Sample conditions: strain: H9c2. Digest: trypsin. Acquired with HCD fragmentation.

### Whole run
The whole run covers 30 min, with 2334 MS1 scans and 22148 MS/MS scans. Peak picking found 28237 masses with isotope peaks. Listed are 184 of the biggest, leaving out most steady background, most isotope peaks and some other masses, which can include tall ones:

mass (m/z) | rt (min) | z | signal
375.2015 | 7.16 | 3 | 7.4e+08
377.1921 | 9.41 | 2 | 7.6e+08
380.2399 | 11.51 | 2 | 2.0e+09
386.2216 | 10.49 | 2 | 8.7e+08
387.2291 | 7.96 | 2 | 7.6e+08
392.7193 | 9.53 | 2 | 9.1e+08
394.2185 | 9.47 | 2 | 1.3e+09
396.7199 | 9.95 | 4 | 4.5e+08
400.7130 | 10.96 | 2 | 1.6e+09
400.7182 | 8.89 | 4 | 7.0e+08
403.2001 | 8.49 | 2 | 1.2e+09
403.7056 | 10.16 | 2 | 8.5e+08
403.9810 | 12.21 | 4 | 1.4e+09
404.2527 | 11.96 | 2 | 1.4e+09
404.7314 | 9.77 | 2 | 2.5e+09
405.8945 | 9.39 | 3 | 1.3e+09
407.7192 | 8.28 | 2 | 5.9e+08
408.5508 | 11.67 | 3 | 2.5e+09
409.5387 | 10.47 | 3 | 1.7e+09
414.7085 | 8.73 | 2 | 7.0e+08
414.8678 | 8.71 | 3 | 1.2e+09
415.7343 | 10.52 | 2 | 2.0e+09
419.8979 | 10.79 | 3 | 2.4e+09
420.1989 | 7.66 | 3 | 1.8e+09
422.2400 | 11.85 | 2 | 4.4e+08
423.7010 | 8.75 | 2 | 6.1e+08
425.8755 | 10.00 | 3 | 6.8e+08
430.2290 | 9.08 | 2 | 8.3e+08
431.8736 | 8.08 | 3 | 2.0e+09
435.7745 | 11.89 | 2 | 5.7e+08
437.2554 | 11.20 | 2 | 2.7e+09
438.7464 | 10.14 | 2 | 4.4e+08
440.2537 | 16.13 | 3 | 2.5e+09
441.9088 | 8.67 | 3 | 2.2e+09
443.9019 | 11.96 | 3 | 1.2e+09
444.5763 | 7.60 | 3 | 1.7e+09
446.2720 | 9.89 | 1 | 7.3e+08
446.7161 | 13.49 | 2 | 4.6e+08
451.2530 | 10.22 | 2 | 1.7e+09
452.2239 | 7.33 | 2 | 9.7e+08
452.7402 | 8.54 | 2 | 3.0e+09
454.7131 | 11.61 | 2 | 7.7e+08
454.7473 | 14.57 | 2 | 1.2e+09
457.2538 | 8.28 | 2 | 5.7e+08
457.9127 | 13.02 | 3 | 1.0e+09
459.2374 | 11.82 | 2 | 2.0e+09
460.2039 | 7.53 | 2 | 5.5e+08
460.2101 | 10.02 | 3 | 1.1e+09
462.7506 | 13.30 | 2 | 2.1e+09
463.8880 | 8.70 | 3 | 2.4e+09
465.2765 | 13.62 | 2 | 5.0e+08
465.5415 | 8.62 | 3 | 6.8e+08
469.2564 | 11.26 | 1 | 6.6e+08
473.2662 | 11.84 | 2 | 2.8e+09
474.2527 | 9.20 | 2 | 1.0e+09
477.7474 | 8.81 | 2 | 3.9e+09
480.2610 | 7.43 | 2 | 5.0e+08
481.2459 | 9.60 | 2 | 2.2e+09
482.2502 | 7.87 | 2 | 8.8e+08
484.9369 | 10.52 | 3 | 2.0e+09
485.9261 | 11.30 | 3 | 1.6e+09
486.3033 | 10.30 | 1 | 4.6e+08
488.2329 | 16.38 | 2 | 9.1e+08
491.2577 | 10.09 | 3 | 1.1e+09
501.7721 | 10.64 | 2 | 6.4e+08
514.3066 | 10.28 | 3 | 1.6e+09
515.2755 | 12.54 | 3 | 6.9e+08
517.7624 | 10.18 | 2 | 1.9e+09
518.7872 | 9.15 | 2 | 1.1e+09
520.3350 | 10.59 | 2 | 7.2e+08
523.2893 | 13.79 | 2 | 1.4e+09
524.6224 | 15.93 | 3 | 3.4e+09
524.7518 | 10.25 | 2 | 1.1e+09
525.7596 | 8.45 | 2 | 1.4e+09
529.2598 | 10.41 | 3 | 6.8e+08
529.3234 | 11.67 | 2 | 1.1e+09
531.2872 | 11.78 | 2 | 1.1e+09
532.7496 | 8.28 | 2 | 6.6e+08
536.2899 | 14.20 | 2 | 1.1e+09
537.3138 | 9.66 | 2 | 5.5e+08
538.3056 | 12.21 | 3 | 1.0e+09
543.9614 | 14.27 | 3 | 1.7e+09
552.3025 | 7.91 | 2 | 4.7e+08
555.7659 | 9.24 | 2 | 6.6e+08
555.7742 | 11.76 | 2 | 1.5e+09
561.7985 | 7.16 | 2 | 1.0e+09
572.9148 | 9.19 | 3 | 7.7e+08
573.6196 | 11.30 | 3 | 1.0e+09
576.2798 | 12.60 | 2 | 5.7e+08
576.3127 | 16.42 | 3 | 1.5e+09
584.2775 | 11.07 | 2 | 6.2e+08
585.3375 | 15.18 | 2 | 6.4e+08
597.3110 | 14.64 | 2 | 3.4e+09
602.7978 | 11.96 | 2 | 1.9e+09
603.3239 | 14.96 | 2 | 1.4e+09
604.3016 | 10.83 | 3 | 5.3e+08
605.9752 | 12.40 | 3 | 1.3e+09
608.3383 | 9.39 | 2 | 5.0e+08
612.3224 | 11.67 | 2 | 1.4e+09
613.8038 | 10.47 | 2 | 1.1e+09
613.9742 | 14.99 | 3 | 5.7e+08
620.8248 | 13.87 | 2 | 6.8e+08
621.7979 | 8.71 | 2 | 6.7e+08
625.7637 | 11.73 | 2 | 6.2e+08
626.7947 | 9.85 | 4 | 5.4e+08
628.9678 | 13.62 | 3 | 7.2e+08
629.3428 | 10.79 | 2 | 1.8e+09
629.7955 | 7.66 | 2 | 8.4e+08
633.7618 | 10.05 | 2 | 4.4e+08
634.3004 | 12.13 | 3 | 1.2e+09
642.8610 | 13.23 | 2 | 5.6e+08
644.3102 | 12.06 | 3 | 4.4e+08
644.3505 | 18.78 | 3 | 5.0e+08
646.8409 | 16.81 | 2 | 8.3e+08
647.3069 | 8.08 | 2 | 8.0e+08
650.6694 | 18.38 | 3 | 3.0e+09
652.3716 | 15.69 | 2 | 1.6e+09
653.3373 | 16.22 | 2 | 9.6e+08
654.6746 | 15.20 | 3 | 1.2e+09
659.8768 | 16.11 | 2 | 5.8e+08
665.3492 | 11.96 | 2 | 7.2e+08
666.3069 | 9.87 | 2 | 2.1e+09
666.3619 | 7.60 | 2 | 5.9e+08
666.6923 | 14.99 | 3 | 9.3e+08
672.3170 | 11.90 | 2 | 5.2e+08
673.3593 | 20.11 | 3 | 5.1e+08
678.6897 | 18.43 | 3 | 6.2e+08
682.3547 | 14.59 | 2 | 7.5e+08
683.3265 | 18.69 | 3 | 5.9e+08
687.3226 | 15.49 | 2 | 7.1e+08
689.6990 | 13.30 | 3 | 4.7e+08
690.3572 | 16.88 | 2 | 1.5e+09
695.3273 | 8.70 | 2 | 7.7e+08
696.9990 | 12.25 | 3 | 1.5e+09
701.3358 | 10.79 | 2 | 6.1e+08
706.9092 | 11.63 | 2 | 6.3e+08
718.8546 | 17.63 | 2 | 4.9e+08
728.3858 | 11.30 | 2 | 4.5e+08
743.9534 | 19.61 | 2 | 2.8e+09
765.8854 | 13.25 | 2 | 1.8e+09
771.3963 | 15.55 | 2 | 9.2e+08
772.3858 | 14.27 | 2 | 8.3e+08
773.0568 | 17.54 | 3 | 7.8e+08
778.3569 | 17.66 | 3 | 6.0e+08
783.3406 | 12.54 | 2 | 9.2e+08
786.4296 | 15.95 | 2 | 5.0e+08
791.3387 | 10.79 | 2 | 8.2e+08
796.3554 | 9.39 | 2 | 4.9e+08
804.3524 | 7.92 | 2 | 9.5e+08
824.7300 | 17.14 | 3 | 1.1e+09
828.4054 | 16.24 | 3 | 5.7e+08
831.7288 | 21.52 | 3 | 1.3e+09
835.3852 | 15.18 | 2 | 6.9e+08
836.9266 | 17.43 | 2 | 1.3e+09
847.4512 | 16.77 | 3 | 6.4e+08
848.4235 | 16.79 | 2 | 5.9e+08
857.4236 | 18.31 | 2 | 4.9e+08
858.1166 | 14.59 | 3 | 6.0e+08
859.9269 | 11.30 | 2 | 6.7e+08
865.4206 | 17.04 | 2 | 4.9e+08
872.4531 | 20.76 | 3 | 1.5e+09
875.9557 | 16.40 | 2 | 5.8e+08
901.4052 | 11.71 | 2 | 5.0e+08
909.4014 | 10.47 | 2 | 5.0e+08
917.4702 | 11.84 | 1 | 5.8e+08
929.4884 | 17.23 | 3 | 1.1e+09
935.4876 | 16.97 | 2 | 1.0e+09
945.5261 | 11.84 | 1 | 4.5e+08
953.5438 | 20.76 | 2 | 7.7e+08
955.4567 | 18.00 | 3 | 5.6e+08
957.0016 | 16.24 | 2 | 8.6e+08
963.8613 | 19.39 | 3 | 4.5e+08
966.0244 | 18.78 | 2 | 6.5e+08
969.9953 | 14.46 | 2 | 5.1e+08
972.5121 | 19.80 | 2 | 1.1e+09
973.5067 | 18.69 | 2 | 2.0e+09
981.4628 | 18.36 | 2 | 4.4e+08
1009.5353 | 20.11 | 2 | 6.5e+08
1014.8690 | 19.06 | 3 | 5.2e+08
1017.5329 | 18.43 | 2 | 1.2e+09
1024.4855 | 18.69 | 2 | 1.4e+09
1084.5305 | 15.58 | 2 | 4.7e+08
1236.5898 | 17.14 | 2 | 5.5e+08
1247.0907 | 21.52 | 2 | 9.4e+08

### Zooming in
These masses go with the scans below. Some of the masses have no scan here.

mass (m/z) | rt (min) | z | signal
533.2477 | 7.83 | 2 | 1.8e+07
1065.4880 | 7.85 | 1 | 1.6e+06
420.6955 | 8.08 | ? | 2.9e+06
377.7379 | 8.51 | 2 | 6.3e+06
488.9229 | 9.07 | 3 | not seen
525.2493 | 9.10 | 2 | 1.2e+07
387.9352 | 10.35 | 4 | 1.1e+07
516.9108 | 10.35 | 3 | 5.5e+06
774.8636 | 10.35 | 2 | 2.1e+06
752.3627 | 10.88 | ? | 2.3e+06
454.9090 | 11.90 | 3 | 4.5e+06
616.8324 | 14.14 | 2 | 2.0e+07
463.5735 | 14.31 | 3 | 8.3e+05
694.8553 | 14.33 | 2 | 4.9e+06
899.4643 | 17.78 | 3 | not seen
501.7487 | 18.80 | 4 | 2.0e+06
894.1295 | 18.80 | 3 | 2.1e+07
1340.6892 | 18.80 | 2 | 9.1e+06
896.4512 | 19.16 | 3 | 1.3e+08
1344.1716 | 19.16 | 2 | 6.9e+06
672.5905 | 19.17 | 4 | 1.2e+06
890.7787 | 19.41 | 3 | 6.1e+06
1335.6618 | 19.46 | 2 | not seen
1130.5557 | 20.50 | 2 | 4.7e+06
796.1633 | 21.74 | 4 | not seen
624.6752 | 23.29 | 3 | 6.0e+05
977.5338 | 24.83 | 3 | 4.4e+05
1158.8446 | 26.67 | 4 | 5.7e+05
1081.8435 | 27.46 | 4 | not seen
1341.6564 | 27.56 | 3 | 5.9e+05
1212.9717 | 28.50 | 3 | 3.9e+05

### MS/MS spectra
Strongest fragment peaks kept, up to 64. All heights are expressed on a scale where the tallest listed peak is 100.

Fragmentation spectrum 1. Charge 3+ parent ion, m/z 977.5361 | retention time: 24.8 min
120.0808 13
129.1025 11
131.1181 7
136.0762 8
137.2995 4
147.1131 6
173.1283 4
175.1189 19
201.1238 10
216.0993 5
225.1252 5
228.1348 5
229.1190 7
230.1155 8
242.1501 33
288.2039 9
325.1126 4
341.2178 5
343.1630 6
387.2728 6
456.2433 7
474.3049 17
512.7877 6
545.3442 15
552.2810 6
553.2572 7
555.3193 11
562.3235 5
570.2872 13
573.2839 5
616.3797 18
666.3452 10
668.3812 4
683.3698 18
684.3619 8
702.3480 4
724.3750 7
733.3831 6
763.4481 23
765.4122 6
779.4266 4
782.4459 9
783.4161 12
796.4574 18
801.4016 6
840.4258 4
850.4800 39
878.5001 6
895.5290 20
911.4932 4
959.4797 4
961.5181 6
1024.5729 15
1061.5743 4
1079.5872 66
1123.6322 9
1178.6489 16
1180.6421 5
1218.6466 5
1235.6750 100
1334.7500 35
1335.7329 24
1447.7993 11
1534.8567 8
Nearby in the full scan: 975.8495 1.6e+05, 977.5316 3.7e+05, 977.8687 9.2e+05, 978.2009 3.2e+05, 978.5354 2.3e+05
Explained peaks: 175.1189: y1+, 288.2039: y2+, 387.2728: y3+, 474.3049: y4+, 545.3442: y5+, 616.3797: y6+, 763.4481: y7+, 850.4800: y8+, 1079.5872: y10+, 1178.6489: y11+, 1235.6750: y12+, 1334.7500: y13+, 1534.8567: y15+, 242.1501: b2+, 341.2178: b3+, 570.2872: b5+, 683.3698: b6+, 796.4574: b7+, 895.5290: b8+, 1024.5729: b9+, 1123.6322: b10+, 961.5181: y9-NH3+, 1061.5743: y10-H2O+, 1218.6466: y12-NH3+, 225.1252: b2-NH3+, 552.2810: b5-H2O+, 553.2572: b5-NH3+, 666.3452: b6-NH3+, 779.4266: b7-NH3+, 878.5001: b8-NH3+, 173.1283: internal SL-CO, 201.1238: internal SL, 216.0993: internal QS, 228.1348: internal QV, 229.1190: internal DL, 230.1155: internal TQ, 343.1630: internal NDL, 456.2433: internal NDLL, 120.0808: immonium F
Peptide matches: {"IQVNDLLVEVDGTSLVGVTQSFAASVLR": "99%"}

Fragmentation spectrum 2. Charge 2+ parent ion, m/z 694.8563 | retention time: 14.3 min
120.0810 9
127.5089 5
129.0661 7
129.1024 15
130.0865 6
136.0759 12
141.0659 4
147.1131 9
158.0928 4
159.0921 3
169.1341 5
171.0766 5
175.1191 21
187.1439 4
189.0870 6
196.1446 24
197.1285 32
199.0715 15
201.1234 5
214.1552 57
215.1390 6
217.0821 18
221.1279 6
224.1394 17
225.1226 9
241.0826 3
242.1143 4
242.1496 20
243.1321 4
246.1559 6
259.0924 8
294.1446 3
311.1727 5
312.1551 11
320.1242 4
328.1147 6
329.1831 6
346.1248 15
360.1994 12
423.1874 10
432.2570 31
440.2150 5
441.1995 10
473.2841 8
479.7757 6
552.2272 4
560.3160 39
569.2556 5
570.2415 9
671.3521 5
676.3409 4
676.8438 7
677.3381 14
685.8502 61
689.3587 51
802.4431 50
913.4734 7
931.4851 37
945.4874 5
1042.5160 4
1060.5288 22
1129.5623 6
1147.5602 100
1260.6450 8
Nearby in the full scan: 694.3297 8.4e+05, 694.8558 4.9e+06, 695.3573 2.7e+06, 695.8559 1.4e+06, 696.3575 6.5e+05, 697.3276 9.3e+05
Explained peaks: 175.1191: y1+, 246.1559: y2+, 360.1994: y3+, 473.2841: y4+, 560.3160: y5+, 689.3587: y6+, 802.4431: y7+, 931.4851: y8+, 1060.5288: y9+, 1147.5602: y10+, 1260.6450: y11+, 242.1496: b2+, 329.1831: b3+, 158.0928: y1-NH3+, 671.3521: y6-H2O+, 913.4734: y8-H2O+, 1042.5160: y9-H2O+, 224.1394: b2-H2O+, 225.1226: b2-NH3+, 311.1727: b3-H2O+, 312.1551: b3-NH3+, 440.2150: b4-H2O+, 441.1995: b4-NH3+, 569.2556: b5-H2O+, 570.2415: b5-NH3+, 214.1552: a2+, 685.8502: p-H2O++, 189.0870: internal SE-CO, 199.0715: internal SE-H2O, 201.1234: internal LS, 215.1390: internal EL-CO, 217.0821: internal SE, 241.0826: internal EE-H2O, 243.1321: internal EL, 259.0924: internal EE, 328.1147: internal SEE-H2O, 346.1248: internal SEE
Peptide matches: {"QLSEELESLNAR": "99%"}

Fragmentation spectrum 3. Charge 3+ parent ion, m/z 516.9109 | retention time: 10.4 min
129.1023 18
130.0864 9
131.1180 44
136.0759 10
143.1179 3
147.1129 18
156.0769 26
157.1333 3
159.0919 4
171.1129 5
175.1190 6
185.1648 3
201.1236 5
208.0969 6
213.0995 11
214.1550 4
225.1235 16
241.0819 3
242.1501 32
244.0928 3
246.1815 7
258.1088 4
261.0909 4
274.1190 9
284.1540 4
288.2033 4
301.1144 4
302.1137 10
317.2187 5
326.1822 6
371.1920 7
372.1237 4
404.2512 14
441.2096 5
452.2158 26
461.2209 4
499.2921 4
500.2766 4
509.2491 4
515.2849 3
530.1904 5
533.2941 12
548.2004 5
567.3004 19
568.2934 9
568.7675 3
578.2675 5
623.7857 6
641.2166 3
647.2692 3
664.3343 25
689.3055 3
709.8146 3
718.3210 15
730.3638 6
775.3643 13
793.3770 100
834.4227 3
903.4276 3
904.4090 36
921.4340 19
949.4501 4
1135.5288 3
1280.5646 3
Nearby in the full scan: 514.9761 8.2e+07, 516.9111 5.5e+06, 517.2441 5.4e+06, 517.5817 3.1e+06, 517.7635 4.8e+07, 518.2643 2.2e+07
Explained peaks: 156.0769: y1+, 213.0995: y2+, 326.1822: y3+, 441.2096: y4+, 578.2675: y5+, 834.4227: y7+, 949.4501: y8+, 1135.5288: y9+, 718.3210: y12++, 171.1129: b2+, 689.3055: y6-NH3+, 623.7857: y10-NH3++, 709.8146: y12-NH3++, 143.1179: a2+, 159.0919: immonium W
Peptide matches: {"IGDQWDKQHDLGH": "99%"}

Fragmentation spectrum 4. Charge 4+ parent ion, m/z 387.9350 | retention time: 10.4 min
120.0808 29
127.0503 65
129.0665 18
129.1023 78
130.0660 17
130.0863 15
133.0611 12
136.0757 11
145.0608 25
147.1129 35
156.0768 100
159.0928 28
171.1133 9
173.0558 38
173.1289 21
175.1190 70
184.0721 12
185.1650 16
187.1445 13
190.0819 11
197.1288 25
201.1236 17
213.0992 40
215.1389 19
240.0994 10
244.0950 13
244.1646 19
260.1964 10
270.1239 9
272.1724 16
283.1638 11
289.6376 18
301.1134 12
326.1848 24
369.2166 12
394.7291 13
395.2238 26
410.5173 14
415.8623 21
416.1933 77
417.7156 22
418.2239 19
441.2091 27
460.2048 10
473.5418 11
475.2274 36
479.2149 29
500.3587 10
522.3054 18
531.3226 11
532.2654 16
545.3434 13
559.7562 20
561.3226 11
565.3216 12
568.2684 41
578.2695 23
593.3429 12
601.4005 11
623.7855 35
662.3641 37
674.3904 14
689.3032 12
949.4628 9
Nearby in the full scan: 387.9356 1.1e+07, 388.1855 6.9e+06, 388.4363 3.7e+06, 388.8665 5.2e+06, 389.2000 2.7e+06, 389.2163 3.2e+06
The same neutral mass as scan 3, at another charge and at about the same time. Recurring here: scan 3's b2+, y1+, y2+, y3+, y4+ and y5+.
Explained peaks: 156.0768: y1+, 213.0992: y2+, 326.1848: y3+, 441.2091: y4+, 578.2695: y5+, 289.6376: y5++, 417.7156: y7++, 475.2274: y8++, 568.2684: y9++, 460.2048: y11+++, 479.2149: y12+++, 171.1133: b2+, 689.3032: y6-NH3+, 559.7562: y9-NH3++, 623.7855: y10-NH3++, 301.1134: internal GDQ, 159.0928: immonium W
Peptide matches: {"IGDQWDKQHDLGH": "99%"}

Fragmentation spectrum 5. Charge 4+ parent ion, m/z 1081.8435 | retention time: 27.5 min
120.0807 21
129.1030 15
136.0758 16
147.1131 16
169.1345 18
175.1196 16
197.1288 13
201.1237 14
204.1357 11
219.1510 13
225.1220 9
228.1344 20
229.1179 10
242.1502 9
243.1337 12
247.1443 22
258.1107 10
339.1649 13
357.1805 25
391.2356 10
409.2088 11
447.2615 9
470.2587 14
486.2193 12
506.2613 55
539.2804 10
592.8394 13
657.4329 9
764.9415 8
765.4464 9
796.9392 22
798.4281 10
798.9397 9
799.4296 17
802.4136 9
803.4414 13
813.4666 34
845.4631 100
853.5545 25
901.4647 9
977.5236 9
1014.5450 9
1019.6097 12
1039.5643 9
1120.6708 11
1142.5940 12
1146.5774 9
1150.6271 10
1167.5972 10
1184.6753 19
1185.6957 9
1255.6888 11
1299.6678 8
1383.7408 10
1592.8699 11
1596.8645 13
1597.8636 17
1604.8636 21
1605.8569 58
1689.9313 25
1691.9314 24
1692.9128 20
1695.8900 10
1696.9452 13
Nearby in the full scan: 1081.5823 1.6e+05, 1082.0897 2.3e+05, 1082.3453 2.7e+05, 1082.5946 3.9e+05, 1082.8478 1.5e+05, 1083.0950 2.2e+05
Explained peaks: 147.1131: y1+, 204.1357: y2+, 657.4329: y6+, 853.5545: y8+, 1184.6753: y11+, 592.8394: y11++, 1592.8699: y15+, 796.9392: y15++, 1689.9313: y16+, 845.4631: y16++, 247.1443: b2+, 447.2615: b4+, 901.4647: b8+, 1014.5450: b9+, 1142.5940: b10+, 1255.6888: b11+, 1383.7408: b12+, 1596.8645: b14+, 129.1030: y1-H2O+, 1120.6708: y11-CH4SO+, 764.9415: y15-CH4SO++, 813.4666: y16-CH4SO++, 219.1510: a2+, 391.2356: internal VPPP, 409.2088: internal PPVD, 470.2587: internal VQEL, 486.2193: internal QELD, 506.2613: internal PPPVD, 120.0807: immonium F, 765.4464: y15-CH4SO++ iso1, 1597.8636: b14+ iso1
Peptide matches: {"VFLSPDLELQLQNVVQELDLEIVPPPVDPSM[+15.9949]PVILNIGK": "90%"}

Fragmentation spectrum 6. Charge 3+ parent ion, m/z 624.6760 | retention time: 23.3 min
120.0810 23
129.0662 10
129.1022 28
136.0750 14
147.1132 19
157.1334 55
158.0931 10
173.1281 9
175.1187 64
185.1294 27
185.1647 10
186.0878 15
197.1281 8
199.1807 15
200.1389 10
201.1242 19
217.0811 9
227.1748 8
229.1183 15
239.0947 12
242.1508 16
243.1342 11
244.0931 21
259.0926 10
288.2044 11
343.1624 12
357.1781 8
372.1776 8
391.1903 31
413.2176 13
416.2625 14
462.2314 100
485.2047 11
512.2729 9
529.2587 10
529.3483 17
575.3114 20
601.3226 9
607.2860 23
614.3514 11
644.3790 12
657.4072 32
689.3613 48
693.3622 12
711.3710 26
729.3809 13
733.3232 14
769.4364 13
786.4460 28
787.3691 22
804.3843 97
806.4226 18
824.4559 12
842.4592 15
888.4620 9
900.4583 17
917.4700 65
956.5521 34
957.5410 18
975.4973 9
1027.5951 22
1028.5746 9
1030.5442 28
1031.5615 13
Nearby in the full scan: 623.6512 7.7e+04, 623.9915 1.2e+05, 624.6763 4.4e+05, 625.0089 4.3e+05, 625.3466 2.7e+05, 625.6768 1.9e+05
Explained peaks: 175.1187: y1+, 391.1903: y3+, 462.2314: y4+, 575.3114: y5+, 689.3613: y6+, 804.3843: y7+, 917.4700: y8+, 1030.5442: y9+, 185.1294: b2+, 529.2587: b5+, 729.3809: b7+, 842.4592: b8+, 158.0931: y1-NH3+, 787.3691: y7-NH3+, 900.4583: y8-NH3+, 711.3710: b7-H2O+, 824.4559: b8-H2O+, 157.1334: a2+, 173.1281: internal LS-CO, 199.1807: internal LL-CO, 201.1242: internal LS, 217.0811: internal DT, 227.1748: internal LL, 229.1183: internal ID, 242.1508: internal LQ, 244.0931: internal QD, 343.1624: internal IDN, 357.1781: internal LQD
Peptide matches: {"ALQDTLSLLIDNIASER": "99%"}
Further peaks fit a co-eluting peptide: EELMMVLAGLEQLQIR (3+), giving 259.0926: b2+, 288.2044: y2+, 372.1776: b3+, 416.2625: y3+, 529.3483: y4+, 657.4072: y5+, 733.3232: b6+, 786.4460: y6+, 956.5521: y8+, 1027.5951: y9+

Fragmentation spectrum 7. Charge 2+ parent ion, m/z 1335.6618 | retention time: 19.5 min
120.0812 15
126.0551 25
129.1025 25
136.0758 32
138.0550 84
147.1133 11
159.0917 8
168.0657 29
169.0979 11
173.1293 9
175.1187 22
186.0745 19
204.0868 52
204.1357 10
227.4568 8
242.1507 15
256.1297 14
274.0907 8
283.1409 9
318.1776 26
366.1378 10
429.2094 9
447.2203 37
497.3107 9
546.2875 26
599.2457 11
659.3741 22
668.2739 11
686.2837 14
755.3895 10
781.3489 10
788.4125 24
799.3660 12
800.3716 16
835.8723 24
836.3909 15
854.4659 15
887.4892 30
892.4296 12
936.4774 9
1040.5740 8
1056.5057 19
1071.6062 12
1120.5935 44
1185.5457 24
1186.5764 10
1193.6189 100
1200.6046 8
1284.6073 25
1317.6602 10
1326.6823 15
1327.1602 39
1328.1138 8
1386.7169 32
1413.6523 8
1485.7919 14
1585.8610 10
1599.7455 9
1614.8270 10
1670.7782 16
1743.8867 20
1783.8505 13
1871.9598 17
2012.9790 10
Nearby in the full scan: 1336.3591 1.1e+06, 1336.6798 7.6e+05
Explained peaks: 147.1133: y1+, 204.1357: y2+, 318.1776: y3+, 447.2203: y4+, 546.2875: y5+, 659.3741: y6+, 788.4125: y7+, 887.4892: y8+, 1071.6062: y10+, 1386.7169: y13+, 1485.7919: y14+, 1614.8270: y15+, 1743.8867: y16+, 1871.9598: y17+, 936.4774: y17++, 1120.5935: y21++, 599.2457: b6+, 686.2837: b7+, 799.3660: b8+, 1056.5057: b10+, 1185.5457: b11+, 1284.6073: b12+, 1599.7455: b15+, 800.3716: b15++, 1670.7782: b16+, 835.8723: b16++, 1783.8505: b17+, 892.4296: b17++, 129.1025: y1-H2O+, 429.2094: y4-H2O+, 668.2739: b7-H2O+, 781.3489: b8-H2O+, 1327.1602: p-NH3++, 169.0979: internal PA, 256.1297: internal PAS, 497.3107: internal PASLK, 120.0812: immonium F
Peptide matches: {"N[-17.0265]GFEPASLKEEVGEEAIVELVENGK": "70%", "something else": "30%"}

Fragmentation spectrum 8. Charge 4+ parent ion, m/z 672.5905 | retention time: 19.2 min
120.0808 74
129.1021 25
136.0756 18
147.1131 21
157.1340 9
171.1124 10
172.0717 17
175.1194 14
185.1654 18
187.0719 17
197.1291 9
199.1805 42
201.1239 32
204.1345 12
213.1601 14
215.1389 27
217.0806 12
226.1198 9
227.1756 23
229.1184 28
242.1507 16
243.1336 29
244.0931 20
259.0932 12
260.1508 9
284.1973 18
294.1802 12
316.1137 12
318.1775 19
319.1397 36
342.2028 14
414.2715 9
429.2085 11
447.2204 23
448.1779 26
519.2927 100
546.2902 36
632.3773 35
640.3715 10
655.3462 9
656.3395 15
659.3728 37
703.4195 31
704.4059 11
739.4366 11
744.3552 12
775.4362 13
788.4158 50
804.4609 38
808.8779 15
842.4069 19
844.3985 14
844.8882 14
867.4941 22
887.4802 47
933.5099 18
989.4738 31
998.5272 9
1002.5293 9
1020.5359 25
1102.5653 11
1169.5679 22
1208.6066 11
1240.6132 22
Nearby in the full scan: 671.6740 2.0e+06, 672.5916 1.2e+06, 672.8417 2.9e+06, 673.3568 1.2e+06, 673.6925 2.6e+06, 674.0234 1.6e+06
Explained peaks: 147.1131: y1+, 204.1345: y2+, 318.1775: y3+, 447.2204: y4+, 546.2902: y5+, 659.3728: y6+, 788.4158: y7+, 887.4802: y8+, 172.0717: b2+, 319.1397: b3+, 744.3552: b14++, 808.8779: b15++, 844.3985: b16++, 129.1021: y1-H2O+, 429.2085: y4-H2O+, 656.3395: y12-H2O++, 316.1137: internal GEE, 342.2028: internal IVE, 120.0808: immonium F
Peptide matches: {"NGFEPASLKEEVGEEAIVELVENGK": "99%"}
Further peaks fit a co-eluting peptide: IIGLDQVAGMSETALPGAFK (3+), giving 227.1756: b2+, 284.1973: b3+, 294.1802: y2+, 519.2927: y5+, 632.3773: y6+, 640.3715: b6+, 703.4195: y7+, 739.4366: b7+, 804.4609: y8+, 867.4941: b9+, 933.5099: y9+, 1020.5359: y10+, 1208.6066: y12+

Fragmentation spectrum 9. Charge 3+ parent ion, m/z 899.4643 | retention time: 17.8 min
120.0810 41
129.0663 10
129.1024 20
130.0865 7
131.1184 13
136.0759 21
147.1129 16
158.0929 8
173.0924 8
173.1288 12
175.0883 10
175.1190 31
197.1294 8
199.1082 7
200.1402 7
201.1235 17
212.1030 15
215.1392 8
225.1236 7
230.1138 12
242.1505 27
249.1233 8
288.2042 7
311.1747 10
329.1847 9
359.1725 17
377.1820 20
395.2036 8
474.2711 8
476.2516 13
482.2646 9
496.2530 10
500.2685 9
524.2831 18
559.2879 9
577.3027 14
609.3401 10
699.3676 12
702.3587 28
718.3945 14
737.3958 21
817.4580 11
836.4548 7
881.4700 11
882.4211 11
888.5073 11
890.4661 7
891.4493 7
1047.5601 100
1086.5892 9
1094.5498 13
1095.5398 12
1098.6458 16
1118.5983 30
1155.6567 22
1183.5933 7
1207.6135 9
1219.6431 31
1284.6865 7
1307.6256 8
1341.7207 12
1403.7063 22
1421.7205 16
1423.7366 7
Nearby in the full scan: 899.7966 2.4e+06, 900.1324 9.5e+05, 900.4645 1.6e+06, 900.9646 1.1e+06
Explained peaks: 175.1190: y1+, 395.2036: y3+, 496.2530: y4+, 609.3401: y5+, 737.3958: y6+, 836.4548: y7+, 1047.5601: y9+, 524.2831: y9++, 1118.5983: y10+, 1219.6431: y11+, 1421.7205: y12+, 249.1233: b2+, 377.1820: b3+, 476.2516: b4+, 577.3027: b5+, 158.0929: y1-NH3+, 1403.7063: y12-H2O+, 702.3587: y12-H2O++, 359.1725: b3-H2O+, 559.2879: b5-H2O+, 173.0924: internal TA, 173.1288: internal VT-CO, 197.1294: internal LT-H2O, 199.1082: internal TP, 201.1235: internal VT, 212.1030: internal PN, 215.1392: internal LT, 230.1138: internal TQ, 242.1505: internal QL, 311.1747: internal PNV, 329.1847: internal TQV, 500.2685: internal PTSLT, 120.0810: immonium F, 136.0759: immonium Y
Peptide matches: {"FTQVTPTSLTAQW[+15.9949]TAPNVQLTGYR": "90%"}

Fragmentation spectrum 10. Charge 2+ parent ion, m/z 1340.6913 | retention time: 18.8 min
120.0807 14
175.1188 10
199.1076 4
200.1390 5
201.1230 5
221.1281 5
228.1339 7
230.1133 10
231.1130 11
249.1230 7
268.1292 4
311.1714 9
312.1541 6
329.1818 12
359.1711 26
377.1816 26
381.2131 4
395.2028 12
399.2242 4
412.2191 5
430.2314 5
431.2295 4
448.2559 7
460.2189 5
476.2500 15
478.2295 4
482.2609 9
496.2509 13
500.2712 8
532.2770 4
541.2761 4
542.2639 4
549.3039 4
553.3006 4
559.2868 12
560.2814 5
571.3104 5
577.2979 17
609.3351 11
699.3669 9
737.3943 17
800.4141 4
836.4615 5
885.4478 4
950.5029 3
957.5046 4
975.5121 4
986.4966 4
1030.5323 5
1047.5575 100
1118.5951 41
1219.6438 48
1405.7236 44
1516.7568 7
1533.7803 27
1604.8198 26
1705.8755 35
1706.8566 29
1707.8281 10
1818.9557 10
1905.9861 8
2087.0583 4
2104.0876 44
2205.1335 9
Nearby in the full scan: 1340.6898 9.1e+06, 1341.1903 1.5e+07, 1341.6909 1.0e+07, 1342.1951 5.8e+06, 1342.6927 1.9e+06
Relative to scan 9, the neutral mass is about 16.00 Da lighter. Recurring here: that scan's y3+, y4+, y5+, y6+, y7+, y9+, y10+ and y11+. Shifted by that mass: that scan's y12+ to 1405.7236.
Explained peaks: 175.1188: y1+, 395.2028: y3+, 496.2509: y4+, 609.3351: y5+, 737.3943: y6+, 836.4615: y7+, 950.5029: y8+, 1047.5575: y9+, 1118.5951: y10+, 1219.6438: y11+, 1405.7236: y12+, 1533.7803: y13+, 1604.8198: y14+, 1705.8755: y15+, 1818.9557: y16+, 1905.9861: y17+, 2104.0876: y19+, 2205.1335: y20+, 249.1230: b2+, 377.1816: b3+, 476.2500: b4+, 577.2979: b5+, 975.5121: b9+, 1030.5323: y9-NH3+, 1516.7568: y13-NH3+, 2087.0583: y19-NH3+, 231.1130: b2-H2O+, 359.1711: b3-H2O+, 559.2868: b5-H2O+, 957.5046: b9-H2O+, 221.1281: a2+, 448.2559: a4+, 549.3039: a5+, 199.1076: internal TP, 200.1390: internal QV-CO, 201.1230: internal VT, 228.1339: internal QV, 230.1133: internal TQ, 311.1714: internal PNV, 329.1818: internal TQV, 399.2242: internal VTPT, 430.2314: internal TQVT, 500.2712: internal PTSLT, 571.3104: internal PTSLTA, 120.0807: immonium F
Peptide matches: {"FTQVTPTSLTAQWTAPNVQLTGYR": "99%"}

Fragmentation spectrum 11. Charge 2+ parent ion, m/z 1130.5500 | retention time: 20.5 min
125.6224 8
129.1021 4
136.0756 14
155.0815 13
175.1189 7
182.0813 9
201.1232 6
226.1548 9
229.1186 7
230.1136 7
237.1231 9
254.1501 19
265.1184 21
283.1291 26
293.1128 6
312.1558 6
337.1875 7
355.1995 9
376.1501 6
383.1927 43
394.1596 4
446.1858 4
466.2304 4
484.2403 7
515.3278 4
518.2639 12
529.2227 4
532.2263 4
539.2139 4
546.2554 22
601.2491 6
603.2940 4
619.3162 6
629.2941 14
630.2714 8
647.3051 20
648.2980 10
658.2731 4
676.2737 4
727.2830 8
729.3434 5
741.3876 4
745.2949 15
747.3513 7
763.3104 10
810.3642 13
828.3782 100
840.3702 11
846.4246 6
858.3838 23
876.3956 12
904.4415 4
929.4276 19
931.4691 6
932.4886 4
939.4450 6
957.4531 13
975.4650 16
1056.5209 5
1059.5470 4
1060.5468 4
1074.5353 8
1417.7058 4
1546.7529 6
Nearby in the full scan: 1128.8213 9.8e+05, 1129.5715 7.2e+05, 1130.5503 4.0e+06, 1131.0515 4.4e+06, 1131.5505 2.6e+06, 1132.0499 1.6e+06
Explained peaks: 182.0813: y1+, 283.1291: y2+, 828.3782: y7+, 929.4276: y8+, 229.1186: b2+, 532.2263: b5+, 676.2737: b7+, 763.3104: b8+, 876.3956: b9+, 975.4650: b10+, 1074.5353: b11+, 265.1184: y2-H2O+, 810.3642: y7-H2O+, 312.1558: b3-H2O+, 601.2491: b6-H2O+, 658.2731: b7-H2O+, 745.2949: b8-H2O+, 858.3838: b9-H2O+, 957.4531: b10-H2O+, 1056.5209: b11-H2O+, 201.1232: a2+, 155.0815: internal PG, 254.1501: internal PGV, 293.1128: internal EY, 355.1995: internal TPGV, 376.1501: internal EYT-H2O, 383.1927: internal PGVE, 394.1596: internal EYT, 546.2554: internal PGVEY, 647.3051: internal PGVEYT, 136.0756: immonium Y
Peptide matches: {"EVTSDSGSIVVSGLTPGVEYTY": "99%"}

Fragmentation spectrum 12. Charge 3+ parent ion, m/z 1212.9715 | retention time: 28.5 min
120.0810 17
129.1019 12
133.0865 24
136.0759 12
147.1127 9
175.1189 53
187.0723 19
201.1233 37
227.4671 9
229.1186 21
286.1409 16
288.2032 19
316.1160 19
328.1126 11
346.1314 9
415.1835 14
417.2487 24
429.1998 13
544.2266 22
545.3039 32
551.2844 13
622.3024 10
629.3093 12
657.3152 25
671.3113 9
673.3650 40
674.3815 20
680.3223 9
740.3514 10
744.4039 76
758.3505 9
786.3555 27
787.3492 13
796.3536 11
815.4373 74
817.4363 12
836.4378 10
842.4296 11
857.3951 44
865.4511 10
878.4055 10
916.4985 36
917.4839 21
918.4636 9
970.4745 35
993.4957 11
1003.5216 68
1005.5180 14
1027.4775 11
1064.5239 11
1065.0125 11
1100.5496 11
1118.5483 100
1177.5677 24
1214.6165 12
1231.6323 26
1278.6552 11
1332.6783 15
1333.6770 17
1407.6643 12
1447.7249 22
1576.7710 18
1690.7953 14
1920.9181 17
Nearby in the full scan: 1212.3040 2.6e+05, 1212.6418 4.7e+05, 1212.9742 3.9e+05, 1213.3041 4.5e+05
Explained peaks: no assignments
Peptide matches: unidentified

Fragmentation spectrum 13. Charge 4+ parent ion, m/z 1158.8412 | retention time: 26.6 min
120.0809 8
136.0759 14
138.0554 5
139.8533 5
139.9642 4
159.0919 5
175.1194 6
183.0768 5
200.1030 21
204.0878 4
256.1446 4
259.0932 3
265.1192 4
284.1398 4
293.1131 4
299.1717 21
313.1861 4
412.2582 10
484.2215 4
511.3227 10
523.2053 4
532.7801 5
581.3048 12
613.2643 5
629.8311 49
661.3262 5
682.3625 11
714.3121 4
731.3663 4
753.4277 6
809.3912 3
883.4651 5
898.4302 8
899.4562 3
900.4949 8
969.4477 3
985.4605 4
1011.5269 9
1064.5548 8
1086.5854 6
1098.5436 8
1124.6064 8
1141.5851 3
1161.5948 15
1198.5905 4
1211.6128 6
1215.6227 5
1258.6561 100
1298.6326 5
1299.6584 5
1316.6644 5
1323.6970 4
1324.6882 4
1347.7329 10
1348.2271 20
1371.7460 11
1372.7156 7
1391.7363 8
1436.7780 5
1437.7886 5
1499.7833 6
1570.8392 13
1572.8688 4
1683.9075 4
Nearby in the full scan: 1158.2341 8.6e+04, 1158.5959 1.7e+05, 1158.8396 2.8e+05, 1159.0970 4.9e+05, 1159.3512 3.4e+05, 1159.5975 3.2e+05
Explained peaks: 175.1194: y1+, 682.3625: y5+, 1064.5548: y9+, 532.7801: y9++, 1161.5948: y10+, 581.3048: y10++, 1258.6561: y11+, 629.8311: y11++, 1371.7460: y12+, 1499.7833: y13+, 1570.8392: y14+, 1683.9075: y15+, 1347.7329: y24++, 200.1030: b2+, 299.1717: b3+, 412.2582: b4+, 511.3227: b5+, 753.4277: b7+, 900.4949: b8+, 1086.5854: b9+, 1215.6227: b10+, 1316.6644: b11+, 183.0768: b2-NH3+, 883.4651: b8-NH3+, 1198.5905: b10-NH3+, 1299.6584: b11-NH3+, 256.1446: internal PW-CO, 259.0932: internal EE, 265.1192: internal TY, 284.1398: internal PW, 293.1131: internal YE, 313.1861: internal IAQ, 484.2215: internal PWAE, 523.2053: internal ETYE, 613.2643: internal PWAEE, 714.3121: internal PWAEET, 120.0809: immonium F, 136.0759: immonium Y, 159.0919: immonium W, 1348.2271: y24++ iso1
Peptide matches: {"AQVLVNQFWETYEELSPWAEETLALIAQLPPPAVDHEQLR selected as M+1": "90%"}

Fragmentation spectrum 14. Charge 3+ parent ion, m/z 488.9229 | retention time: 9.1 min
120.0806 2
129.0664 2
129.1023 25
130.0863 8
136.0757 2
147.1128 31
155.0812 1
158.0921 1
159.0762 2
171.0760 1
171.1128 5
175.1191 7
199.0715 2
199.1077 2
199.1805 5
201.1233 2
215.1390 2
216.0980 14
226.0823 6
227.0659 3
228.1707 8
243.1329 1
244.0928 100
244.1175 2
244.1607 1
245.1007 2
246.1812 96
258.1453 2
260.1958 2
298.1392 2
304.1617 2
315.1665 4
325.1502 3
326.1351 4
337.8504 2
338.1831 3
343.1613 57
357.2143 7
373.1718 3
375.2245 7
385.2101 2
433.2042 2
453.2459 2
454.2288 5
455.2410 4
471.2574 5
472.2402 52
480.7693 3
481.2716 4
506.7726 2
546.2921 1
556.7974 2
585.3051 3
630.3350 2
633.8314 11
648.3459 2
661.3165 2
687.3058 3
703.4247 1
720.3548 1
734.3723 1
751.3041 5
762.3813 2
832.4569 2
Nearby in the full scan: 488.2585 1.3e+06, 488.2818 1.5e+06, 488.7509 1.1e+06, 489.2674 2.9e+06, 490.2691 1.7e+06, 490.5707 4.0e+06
Explained peaks: 175.1191: y1+, 556.7974: y10++, 585.3051: y11++, 633.8314: y12++, 455.2410: y13+++, 199.1077: b2+, 158.0921: y1-NH3+, 171.1128: a2+
Peptide matches: {"TPPGPGTVDSQRPR": "90%"}

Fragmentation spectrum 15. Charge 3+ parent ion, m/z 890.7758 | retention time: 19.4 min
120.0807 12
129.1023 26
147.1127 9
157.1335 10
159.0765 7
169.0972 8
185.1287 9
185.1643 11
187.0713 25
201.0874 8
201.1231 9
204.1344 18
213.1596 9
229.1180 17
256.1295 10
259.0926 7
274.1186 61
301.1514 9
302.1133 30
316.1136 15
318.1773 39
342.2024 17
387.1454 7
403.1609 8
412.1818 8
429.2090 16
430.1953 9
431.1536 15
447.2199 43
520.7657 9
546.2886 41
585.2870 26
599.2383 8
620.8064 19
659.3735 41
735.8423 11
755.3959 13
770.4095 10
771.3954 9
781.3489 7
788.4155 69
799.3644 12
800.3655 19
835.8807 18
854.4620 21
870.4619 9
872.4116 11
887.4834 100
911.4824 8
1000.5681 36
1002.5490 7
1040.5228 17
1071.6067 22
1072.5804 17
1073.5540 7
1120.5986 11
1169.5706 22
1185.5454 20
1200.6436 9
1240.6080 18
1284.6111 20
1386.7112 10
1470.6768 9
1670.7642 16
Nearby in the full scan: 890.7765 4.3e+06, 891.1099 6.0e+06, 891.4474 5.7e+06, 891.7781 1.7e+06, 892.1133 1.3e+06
Compared with scan 8, the neutral mass is about 17.03 Da lighter. Shared peaks include that scan's y1+, y2+, y3+, y4+, y5+, y6+, y7+ and y8+. Shifted by that mass, divided by the ion's charge: scan 8's b3+ to 302.1133, b14++ to 735.8423, b15++ to 800.3655, b16++ to 835.8807.
Explained peaks: 147.1127: y1+, 204.1344: y2+, 318.1773: y3+, 447.2199: y4+, 546.2886: y5+, 659.3735: y6+, 788.4155: y7+, 887.4834: y8+, 1000.5681: y9+, 1071.6067: y10+, 1200.6436: y11+, 1386.7112: y13+, 302.1133: b3+, 431.1536: b4+, 799.3644: b8+, 1185.5454: b11+, 1284.6111: b12+, 1470.6768: b14+, 735.8423: b14++, 800.3655: b15++, 1670.7642: b16+, 835.8807: b16++, 129.1023: y1-H2O+, 301.1514: y3-NH3+, 429.2090: y4-H2O+, 430.1953: y4-NH3+, 770.4095: y7-H2O+, 771.3954: y7-NH3+, 870.4619: y8-NH3+, 781.3489: b8-H2O+, 274.1186: a3+, 403.1609: a4+, 157.1335: internal AI-CO, 159.0765: internal AS, 169.0972: internal PA, 185.1287: internal AI, 185.1643: internal IV-CO, 187.0713: internal GE, 201.0874: internal EA, 201.1231: internal SL, 213.1596: internal IV, 229.1180: internal EV, 256.1295: internal PAS, 259.0926: internal EE, 316.1136: internal GEE, 342.2024: internal IVE, 120.0807: immonium F
Peptide matches: {"N[-17.0265]GFEPASLKEEVGEEAIVELVENGK": "70%", "something else": "30%"}

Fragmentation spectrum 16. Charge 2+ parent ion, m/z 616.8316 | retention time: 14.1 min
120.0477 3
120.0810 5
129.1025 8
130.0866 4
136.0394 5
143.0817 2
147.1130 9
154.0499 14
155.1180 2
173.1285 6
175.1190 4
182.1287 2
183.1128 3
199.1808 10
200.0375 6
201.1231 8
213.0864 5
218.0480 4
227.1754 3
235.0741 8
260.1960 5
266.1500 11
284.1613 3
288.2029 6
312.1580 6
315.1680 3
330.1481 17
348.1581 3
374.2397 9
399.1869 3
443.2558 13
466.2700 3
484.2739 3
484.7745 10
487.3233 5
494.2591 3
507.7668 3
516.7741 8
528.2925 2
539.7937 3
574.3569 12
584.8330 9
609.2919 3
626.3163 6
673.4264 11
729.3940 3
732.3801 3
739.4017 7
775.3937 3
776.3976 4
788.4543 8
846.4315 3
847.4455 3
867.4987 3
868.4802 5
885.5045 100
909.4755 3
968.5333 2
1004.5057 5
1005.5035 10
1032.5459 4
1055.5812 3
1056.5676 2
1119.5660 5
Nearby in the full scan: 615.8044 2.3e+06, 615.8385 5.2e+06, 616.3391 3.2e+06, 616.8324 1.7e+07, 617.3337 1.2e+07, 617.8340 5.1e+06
Explained peaks: 147.1130: y1+, 260.1960: y2+, 374.2397: y3+, 487.3233: y4+, 574.3569: y5+, 673.4264: y6+, 788.4543: y7+, 885.5045: y8+, 443.2558: y8++, 1032.5459: y9+, 516.7741: y9++, 1119.5660: y10+, 201.1231: b2+, 348.1581: b3+, 129.1025: y1-H2O+, 130.0866: y1-NH3+, 867.4987: y8-H2O+, 868.4802: y8-NH3+, 484.7745: y9-CH4SO++, 507.7668: y9-H2O++, 183.1128: b2-H2O+, 284.1613: b3-CH4SO+, 330.1481: b3-H2O+, 173.1285: a2+, 584.8330: p-CH4SO++, 213.0864: internal PD, 235.0741: internal SM[+15.9949], 312.1580: internal PDV, 315.1680: internal SLN, 399.1869: internal PDVS, 626.3163: internal PDVSLN
Peptide matches: {"ISM[+15.9949]PDVSLNLK": "99%"}

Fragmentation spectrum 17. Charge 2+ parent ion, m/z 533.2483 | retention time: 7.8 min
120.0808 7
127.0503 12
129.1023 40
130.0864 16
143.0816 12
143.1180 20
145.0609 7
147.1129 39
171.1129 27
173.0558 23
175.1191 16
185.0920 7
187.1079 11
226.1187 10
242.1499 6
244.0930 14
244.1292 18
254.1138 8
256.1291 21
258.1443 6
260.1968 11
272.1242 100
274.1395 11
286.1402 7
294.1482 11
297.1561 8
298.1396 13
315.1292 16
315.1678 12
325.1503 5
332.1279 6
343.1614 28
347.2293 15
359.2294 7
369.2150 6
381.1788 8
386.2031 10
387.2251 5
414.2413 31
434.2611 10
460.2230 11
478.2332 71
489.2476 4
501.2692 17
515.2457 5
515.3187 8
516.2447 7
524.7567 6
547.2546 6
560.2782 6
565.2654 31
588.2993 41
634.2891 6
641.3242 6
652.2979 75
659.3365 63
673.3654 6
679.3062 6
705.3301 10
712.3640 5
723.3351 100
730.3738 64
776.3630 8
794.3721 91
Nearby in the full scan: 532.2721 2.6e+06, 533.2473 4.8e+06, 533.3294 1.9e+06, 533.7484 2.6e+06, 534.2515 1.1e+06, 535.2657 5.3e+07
Explained peaks: 147.1129: y1+, 294.1482: y2+, 381.1788: y3+, 478.2332: y4+, 565.2654: y5+, 652.2979: y6+, 723.3351: y7+, 794.3721: y8+, 173.0558: b2+, 272.1242: b3+, 343.1614: b4+, 129.1023: y1-H2O+, 130.0864: y1-NH3+, 460.2230: y4-H2O+, 501.2692: y5-CH4SO+, 547.2546: y5-H2O+, 588.2993: y6-CH4SO+, 634.2891: y6-H2O+, 659.3365: y7-CH4SO+, 705.3301: y7-H2O+, 730.3738: y8-CH4SO+, 776.3630: y8-H2O+, 254.1138: b3-H2O+, 325.1503: b4-H2O+, 145.0609: a2+, 244.1292: a3+, 315.1678: a4+, 143.0816: internal AA, 143.1180: internal VA-CO, 171.1129: internal VA, 185.0920: internal SP, 242.1499: internal VAA, 286.1402: internal DVA, 332.1279: internal PSM[+15.9949]
Peptide matches: {"GDVAASSPSM[+15.9949]K": "99%"}

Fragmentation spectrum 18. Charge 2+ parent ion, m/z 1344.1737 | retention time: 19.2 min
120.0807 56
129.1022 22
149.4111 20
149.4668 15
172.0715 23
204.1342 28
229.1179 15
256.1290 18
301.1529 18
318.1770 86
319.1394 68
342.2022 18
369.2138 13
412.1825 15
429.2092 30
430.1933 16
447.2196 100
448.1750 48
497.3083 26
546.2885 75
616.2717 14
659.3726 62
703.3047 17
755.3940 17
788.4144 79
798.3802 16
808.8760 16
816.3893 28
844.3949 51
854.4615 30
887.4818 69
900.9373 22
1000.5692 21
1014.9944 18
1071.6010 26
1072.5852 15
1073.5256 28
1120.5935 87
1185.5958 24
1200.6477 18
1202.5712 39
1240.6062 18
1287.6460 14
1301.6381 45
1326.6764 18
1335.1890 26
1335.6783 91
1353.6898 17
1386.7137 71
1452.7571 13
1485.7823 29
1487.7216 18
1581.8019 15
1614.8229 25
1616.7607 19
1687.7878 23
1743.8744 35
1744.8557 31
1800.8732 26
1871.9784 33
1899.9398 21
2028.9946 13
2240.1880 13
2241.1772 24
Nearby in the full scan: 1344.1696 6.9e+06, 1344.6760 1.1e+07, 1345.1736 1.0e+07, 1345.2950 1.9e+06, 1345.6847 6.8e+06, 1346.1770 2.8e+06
The same neutral mass as scan 8, at another charge and at about the same time. Recurring here: scan 8's b16++, y2+, y3+, y4+, y5+, y6+, y7+ and y8+.
Explained peaks: 204.1342: y2+, 318.1770: y3+, 447.2196: y4+, 546.2885: y5+, 659.3726: y6+, 788.4144: y7+, 887.4818: y8+, 1000.5692: y9+, 1071.6010: y10+, 1200.6477: y11+, 1386.7137: y13+, 1485.7823: y14+, 1614.8229: y15+, 1743.8744: y16+, 1871.9784: y17+, 2240.1880: y21+, 1120.5935: y21++, 172.0715: b2+, 319.1394: b3+, 616.2717: b6+, 703.3047: b7+, 816.3893: b8+, 1073.5256: b10+, 1202.5712: b11+, 1301.6381: b12+, 1616.7607: b15+, 808.8760: b15++, 1687.7878: b16+, 844.3949: b16++, 1800.8732: b17+, 900.9373: b17++, 1899.9398: b18+, 2028.9946: b19+, 1014.9944: b19++, 1185.5958: b22++, 129.1022: y1-H2O+, 301.1529: y3-NH3+, 429.2092: y4-H2O+, 430.1933: y4-NH3+, 798.3802: b8-H2O+, 229.1179: internal EV, 256.1290: internal PAS, 342.2022: internal IVE, 369.2138: internal PASL, 497.3083: internal PASLK, 120.0807: immonium F, 2241.1772: y21+ iso1
Peptide matches: {"NGFEPASLKEEVGEEAIVELVENGK": "99%"}

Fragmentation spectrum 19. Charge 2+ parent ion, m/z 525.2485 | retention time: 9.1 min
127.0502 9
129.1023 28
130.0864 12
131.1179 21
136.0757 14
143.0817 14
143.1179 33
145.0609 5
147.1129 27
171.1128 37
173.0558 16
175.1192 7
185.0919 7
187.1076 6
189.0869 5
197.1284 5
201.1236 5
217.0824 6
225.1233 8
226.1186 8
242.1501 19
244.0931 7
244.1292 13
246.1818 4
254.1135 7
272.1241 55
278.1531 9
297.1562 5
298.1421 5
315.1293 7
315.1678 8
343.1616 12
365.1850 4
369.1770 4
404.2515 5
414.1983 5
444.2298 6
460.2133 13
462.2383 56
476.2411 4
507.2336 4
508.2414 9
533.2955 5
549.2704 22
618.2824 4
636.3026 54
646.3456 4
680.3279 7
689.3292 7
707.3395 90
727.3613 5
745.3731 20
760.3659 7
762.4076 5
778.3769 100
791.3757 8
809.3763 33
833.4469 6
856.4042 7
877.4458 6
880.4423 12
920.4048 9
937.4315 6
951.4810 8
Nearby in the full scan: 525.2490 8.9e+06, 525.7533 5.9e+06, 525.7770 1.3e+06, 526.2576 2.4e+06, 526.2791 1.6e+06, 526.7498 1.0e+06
Compared with scan 17, the neutral mass is about 16.00 Da lighter. The peaks in common include scan 17's b2+, b3+, b4+ and y1+. Shifted by that mass: that scan's y2+ to 278.1531, y3+ to 365.1850, y4+ to 462.2383, y5+ to 549.2704, y6+ to 636.3026.
Explained peaks: 147.1129: y1+, 278.1531: y2+, 365.1850: y3+, 462.2383: y4+, 549.2704: y5+, 636.3026: y6+, 707.3395: y7+, 778.3769: y8+, 877.4458: y9+, 173.0558: b2+, 272.1241: b3+, 343.1616: b4+, 414.1983: b5+, 129.1023: y1-H2O+, 130.0864: y1-NH3+, 444.2298: y4-H2O+, 689.3292: y7-H2O+, 760.3659: y8-H2O+, 254.1135: b3-H2O+, 145.0609: a2+, 244.1292: a3+, 315.1678: a4+, 143.0817: internal AA, 143.1179: internal VA-CO, 171.1128: internal VA, 185.0919: internal SP, 242.1501: internal VAA
Peptide matches: {"GDVAASSPSMK": "99%"}

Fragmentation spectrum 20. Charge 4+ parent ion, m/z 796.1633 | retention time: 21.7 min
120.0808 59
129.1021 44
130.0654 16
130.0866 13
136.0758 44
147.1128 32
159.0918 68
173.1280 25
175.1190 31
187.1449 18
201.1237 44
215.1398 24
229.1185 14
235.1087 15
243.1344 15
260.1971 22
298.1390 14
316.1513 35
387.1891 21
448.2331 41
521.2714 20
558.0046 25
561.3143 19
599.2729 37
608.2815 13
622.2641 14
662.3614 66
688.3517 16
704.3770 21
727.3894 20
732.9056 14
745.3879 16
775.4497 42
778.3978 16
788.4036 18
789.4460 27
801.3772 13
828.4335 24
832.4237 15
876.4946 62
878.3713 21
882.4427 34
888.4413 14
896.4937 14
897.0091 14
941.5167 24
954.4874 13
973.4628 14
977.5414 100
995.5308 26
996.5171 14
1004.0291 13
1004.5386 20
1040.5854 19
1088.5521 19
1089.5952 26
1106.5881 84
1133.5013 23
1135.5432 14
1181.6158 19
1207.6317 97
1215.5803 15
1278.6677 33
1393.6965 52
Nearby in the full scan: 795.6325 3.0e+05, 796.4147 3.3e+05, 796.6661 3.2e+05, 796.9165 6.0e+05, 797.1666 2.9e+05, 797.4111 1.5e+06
Explained peaks: 147.1128: y1+, 260.1971: y2+, 745.3879: y7+, 882.4427: y8+, 995.5308: y9+, 1181.6158: y10+, 732.9056: y13++, 789.4460: y14++, 778.3978: y29++++, 878.3713: b9+, 1133.5013: b12+, 129.1021: y1-H2O+, 130.0866: y1-NH3+, 159.0918: immonium W
Peptide matches: {"AANPSQHGDPSAWATILAVLWLHANGQDLK": "90%"}

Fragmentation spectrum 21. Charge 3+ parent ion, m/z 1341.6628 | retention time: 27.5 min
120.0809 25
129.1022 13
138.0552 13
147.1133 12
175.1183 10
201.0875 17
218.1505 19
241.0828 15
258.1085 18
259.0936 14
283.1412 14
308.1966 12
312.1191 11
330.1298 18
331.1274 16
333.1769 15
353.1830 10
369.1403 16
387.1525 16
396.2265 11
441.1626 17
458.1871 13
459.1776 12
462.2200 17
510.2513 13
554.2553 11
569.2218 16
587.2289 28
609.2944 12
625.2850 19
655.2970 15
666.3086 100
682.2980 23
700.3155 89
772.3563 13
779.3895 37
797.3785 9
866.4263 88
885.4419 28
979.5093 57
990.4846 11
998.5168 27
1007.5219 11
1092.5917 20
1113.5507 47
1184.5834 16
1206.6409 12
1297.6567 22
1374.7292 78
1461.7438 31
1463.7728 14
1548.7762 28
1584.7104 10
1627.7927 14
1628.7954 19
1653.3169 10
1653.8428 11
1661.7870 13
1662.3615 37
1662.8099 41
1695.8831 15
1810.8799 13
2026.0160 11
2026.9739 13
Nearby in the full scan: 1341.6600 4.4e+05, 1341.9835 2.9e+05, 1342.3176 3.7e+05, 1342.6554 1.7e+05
Explained peaks: 147.1133: y1+, 218.1505: y2+, 333.1769: y3+, 462.2200: y4+, 609.2944: y5+, 666.3086: y6+, 779.3895: y7+, 866.4263: y8+, 979.5093: y9+, 1092.5917: y10+, 1206.6409: y11+, 1374.7292: y13+, 1461.7438: y14+, 1548.7762: y15+, 1695.8831: y16+, 1810.8799: y17+, 201.0875: b2+, 330.1298: b3+, 459.1776: b4+, 587.2289: b5+, 700.3155: b6+, 797.3785: b7+, 1007.5219: b9+, 129.1022: y1-H2O+, 1653.3169: y31-NH3++, 312.1191: b3-H2O+, 441.1626: b4-H2O+, 569.2218: b5-H2O+, 682.2980: b6-H2O+, 990.4846: b9-NH3+, 241.0828: internal EE-H2O, 258.1085: internal EQ, 259.0936: internal EE, 283.1412: internal PAN, 308.1966: internal LPP, 331.1274: internal SQD, 369.1403: internal EEQ-H2O, 387.1525: internal EEQ, 396.2265: internal PANI, 458.1871: internal AEEQ, 625.2850: internal PPLSDD, 120.0809: immonium F
Peptide matches: {"EAEEQLPPLSDDFLLDALSQDFSSPANILSLGFEDAK selected as M+1": "95%"}

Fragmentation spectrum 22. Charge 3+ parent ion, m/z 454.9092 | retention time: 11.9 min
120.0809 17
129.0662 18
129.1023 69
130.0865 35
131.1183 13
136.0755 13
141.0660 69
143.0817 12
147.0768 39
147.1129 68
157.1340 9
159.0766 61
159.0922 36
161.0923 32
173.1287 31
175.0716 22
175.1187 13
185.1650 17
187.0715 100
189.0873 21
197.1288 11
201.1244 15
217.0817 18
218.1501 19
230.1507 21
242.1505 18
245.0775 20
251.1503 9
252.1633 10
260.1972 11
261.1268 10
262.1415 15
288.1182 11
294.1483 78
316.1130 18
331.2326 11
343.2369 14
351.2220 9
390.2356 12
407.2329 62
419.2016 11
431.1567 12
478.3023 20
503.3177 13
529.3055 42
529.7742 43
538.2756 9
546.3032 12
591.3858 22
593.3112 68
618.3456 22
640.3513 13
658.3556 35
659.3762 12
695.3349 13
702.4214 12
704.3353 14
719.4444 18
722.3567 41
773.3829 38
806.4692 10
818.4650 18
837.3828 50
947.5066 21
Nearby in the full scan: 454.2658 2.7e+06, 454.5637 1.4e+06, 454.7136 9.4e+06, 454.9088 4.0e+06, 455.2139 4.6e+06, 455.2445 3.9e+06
Explained peaks: 147.1129: y1+, 262.1415: y2+, 390.2356: y3+, 503.3177: y4+, 252.1633: y4++, 618.3456: y5+, 818.4650: y7+, 947.5066: y8+, 175.0716: b2+, 129.1023: y1-H2O+, 130.0865: y1-NH3+, 529.7742: y9-NH3++, 147.0768: a2+
Peptide matches: {"SSLQESLDLKDK": "99%"}
Further peaks fit a co-eluting peptide: ADEWLM[+15.9949]K (2+), giving 187.0715: b2+, 294.1483: y2+, 316.1130: b3+, 407.2329: y3+, 593.3112: y4+, 722.3567: y5+, 837.3828: y6+

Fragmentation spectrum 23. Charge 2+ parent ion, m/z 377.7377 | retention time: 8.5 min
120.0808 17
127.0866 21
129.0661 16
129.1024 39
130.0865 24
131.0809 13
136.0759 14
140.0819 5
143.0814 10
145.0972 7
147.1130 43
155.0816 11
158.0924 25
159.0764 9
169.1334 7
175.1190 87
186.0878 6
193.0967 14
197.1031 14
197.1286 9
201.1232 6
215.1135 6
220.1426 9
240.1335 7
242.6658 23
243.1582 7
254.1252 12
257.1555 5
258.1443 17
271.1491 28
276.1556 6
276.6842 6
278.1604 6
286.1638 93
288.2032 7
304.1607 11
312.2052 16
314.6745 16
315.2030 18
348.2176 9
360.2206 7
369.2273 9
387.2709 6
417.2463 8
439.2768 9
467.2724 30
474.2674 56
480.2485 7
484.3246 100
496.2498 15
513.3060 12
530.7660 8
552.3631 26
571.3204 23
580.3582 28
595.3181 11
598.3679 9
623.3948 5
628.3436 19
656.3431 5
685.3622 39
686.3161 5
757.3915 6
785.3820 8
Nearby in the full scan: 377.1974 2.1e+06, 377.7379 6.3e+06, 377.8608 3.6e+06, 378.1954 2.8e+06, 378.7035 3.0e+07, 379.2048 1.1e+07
Explained peaks: no assignments
Peptide matches: none found

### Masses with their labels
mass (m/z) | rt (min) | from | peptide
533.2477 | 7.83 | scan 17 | GDVAASSPSM[+15.9949]K
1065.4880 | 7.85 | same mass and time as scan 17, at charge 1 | GDVAASSPSM[+15.9949]K
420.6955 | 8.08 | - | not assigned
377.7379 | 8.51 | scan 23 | not assigned
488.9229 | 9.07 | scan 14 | TPPGPGTVDSQRPR
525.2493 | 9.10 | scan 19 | GDVAASSPSMK
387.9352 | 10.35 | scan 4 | IGDQWDKQHDLGH
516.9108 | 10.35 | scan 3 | IGDQWDKQHDLGH
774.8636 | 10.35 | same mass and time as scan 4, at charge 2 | IGDQWDKQHDLGH
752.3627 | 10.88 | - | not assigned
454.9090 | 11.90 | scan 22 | SSLQESLDLKDK
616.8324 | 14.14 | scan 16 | ISM[+15.9949]PDVSLNLK
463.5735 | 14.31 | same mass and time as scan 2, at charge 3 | QLSEELESLNAR
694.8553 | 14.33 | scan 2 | QLSEELESLNAR
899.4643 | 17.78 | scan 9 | FTQVTPTSLTAQW[+15.9949]TAPNVQLTGYR
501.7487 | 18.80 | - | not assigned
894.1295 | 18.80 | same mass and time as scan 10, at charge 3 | FTQVTPTSLTAQWTAPNVQLTGYR
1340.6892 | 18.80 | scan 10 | FTQVTPTSLTAQWTAPNVQLTGYR
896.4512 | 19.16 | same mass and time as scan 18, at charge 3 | NGFEPASLKEEVGEEAIVELVENGK
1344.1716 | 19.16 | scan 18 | NGFEPASLKEEVGEEAIVELVENGK
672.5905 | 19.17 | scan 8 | NGFEPASLKEEVGEEAIVELVENGK
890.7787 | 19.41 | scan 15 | N[-17.0265]GFEPASLKEEVGEEAIVELVENGK (uncertain)
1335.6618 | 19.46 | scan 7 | N[-17.0265]GFEPASLKEEVGEEAIVELVENGK (uncertain)
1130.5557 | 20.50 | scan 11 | EVTSDSGSIVVSGLTPGVEYTY
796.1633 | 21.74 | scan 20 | AANPSQHGDPSAWATILAVLWLHANGQDLK
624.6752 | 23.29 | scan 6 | ALQDTLSLLIDNIASER
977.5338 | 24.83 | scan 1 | IQVNDLLVEVDGTSLVGVTQSFAASVLR
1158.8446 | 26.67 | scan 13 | AQVLVNQFWETYEELSPWAEETLALIAQLPPPAVDHEQLR selected as M+1
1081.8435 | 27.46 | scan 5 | VFLSPDLELQLQNVVQELDLEIVPPPVDPSM[+15.9949]PVILNIGK
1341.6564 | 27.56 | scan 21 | EAEEQLPPLSDDFLLDALSQDFSSPANILSLGFEDAK selected as M+1
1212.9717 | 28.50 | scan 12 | not assigned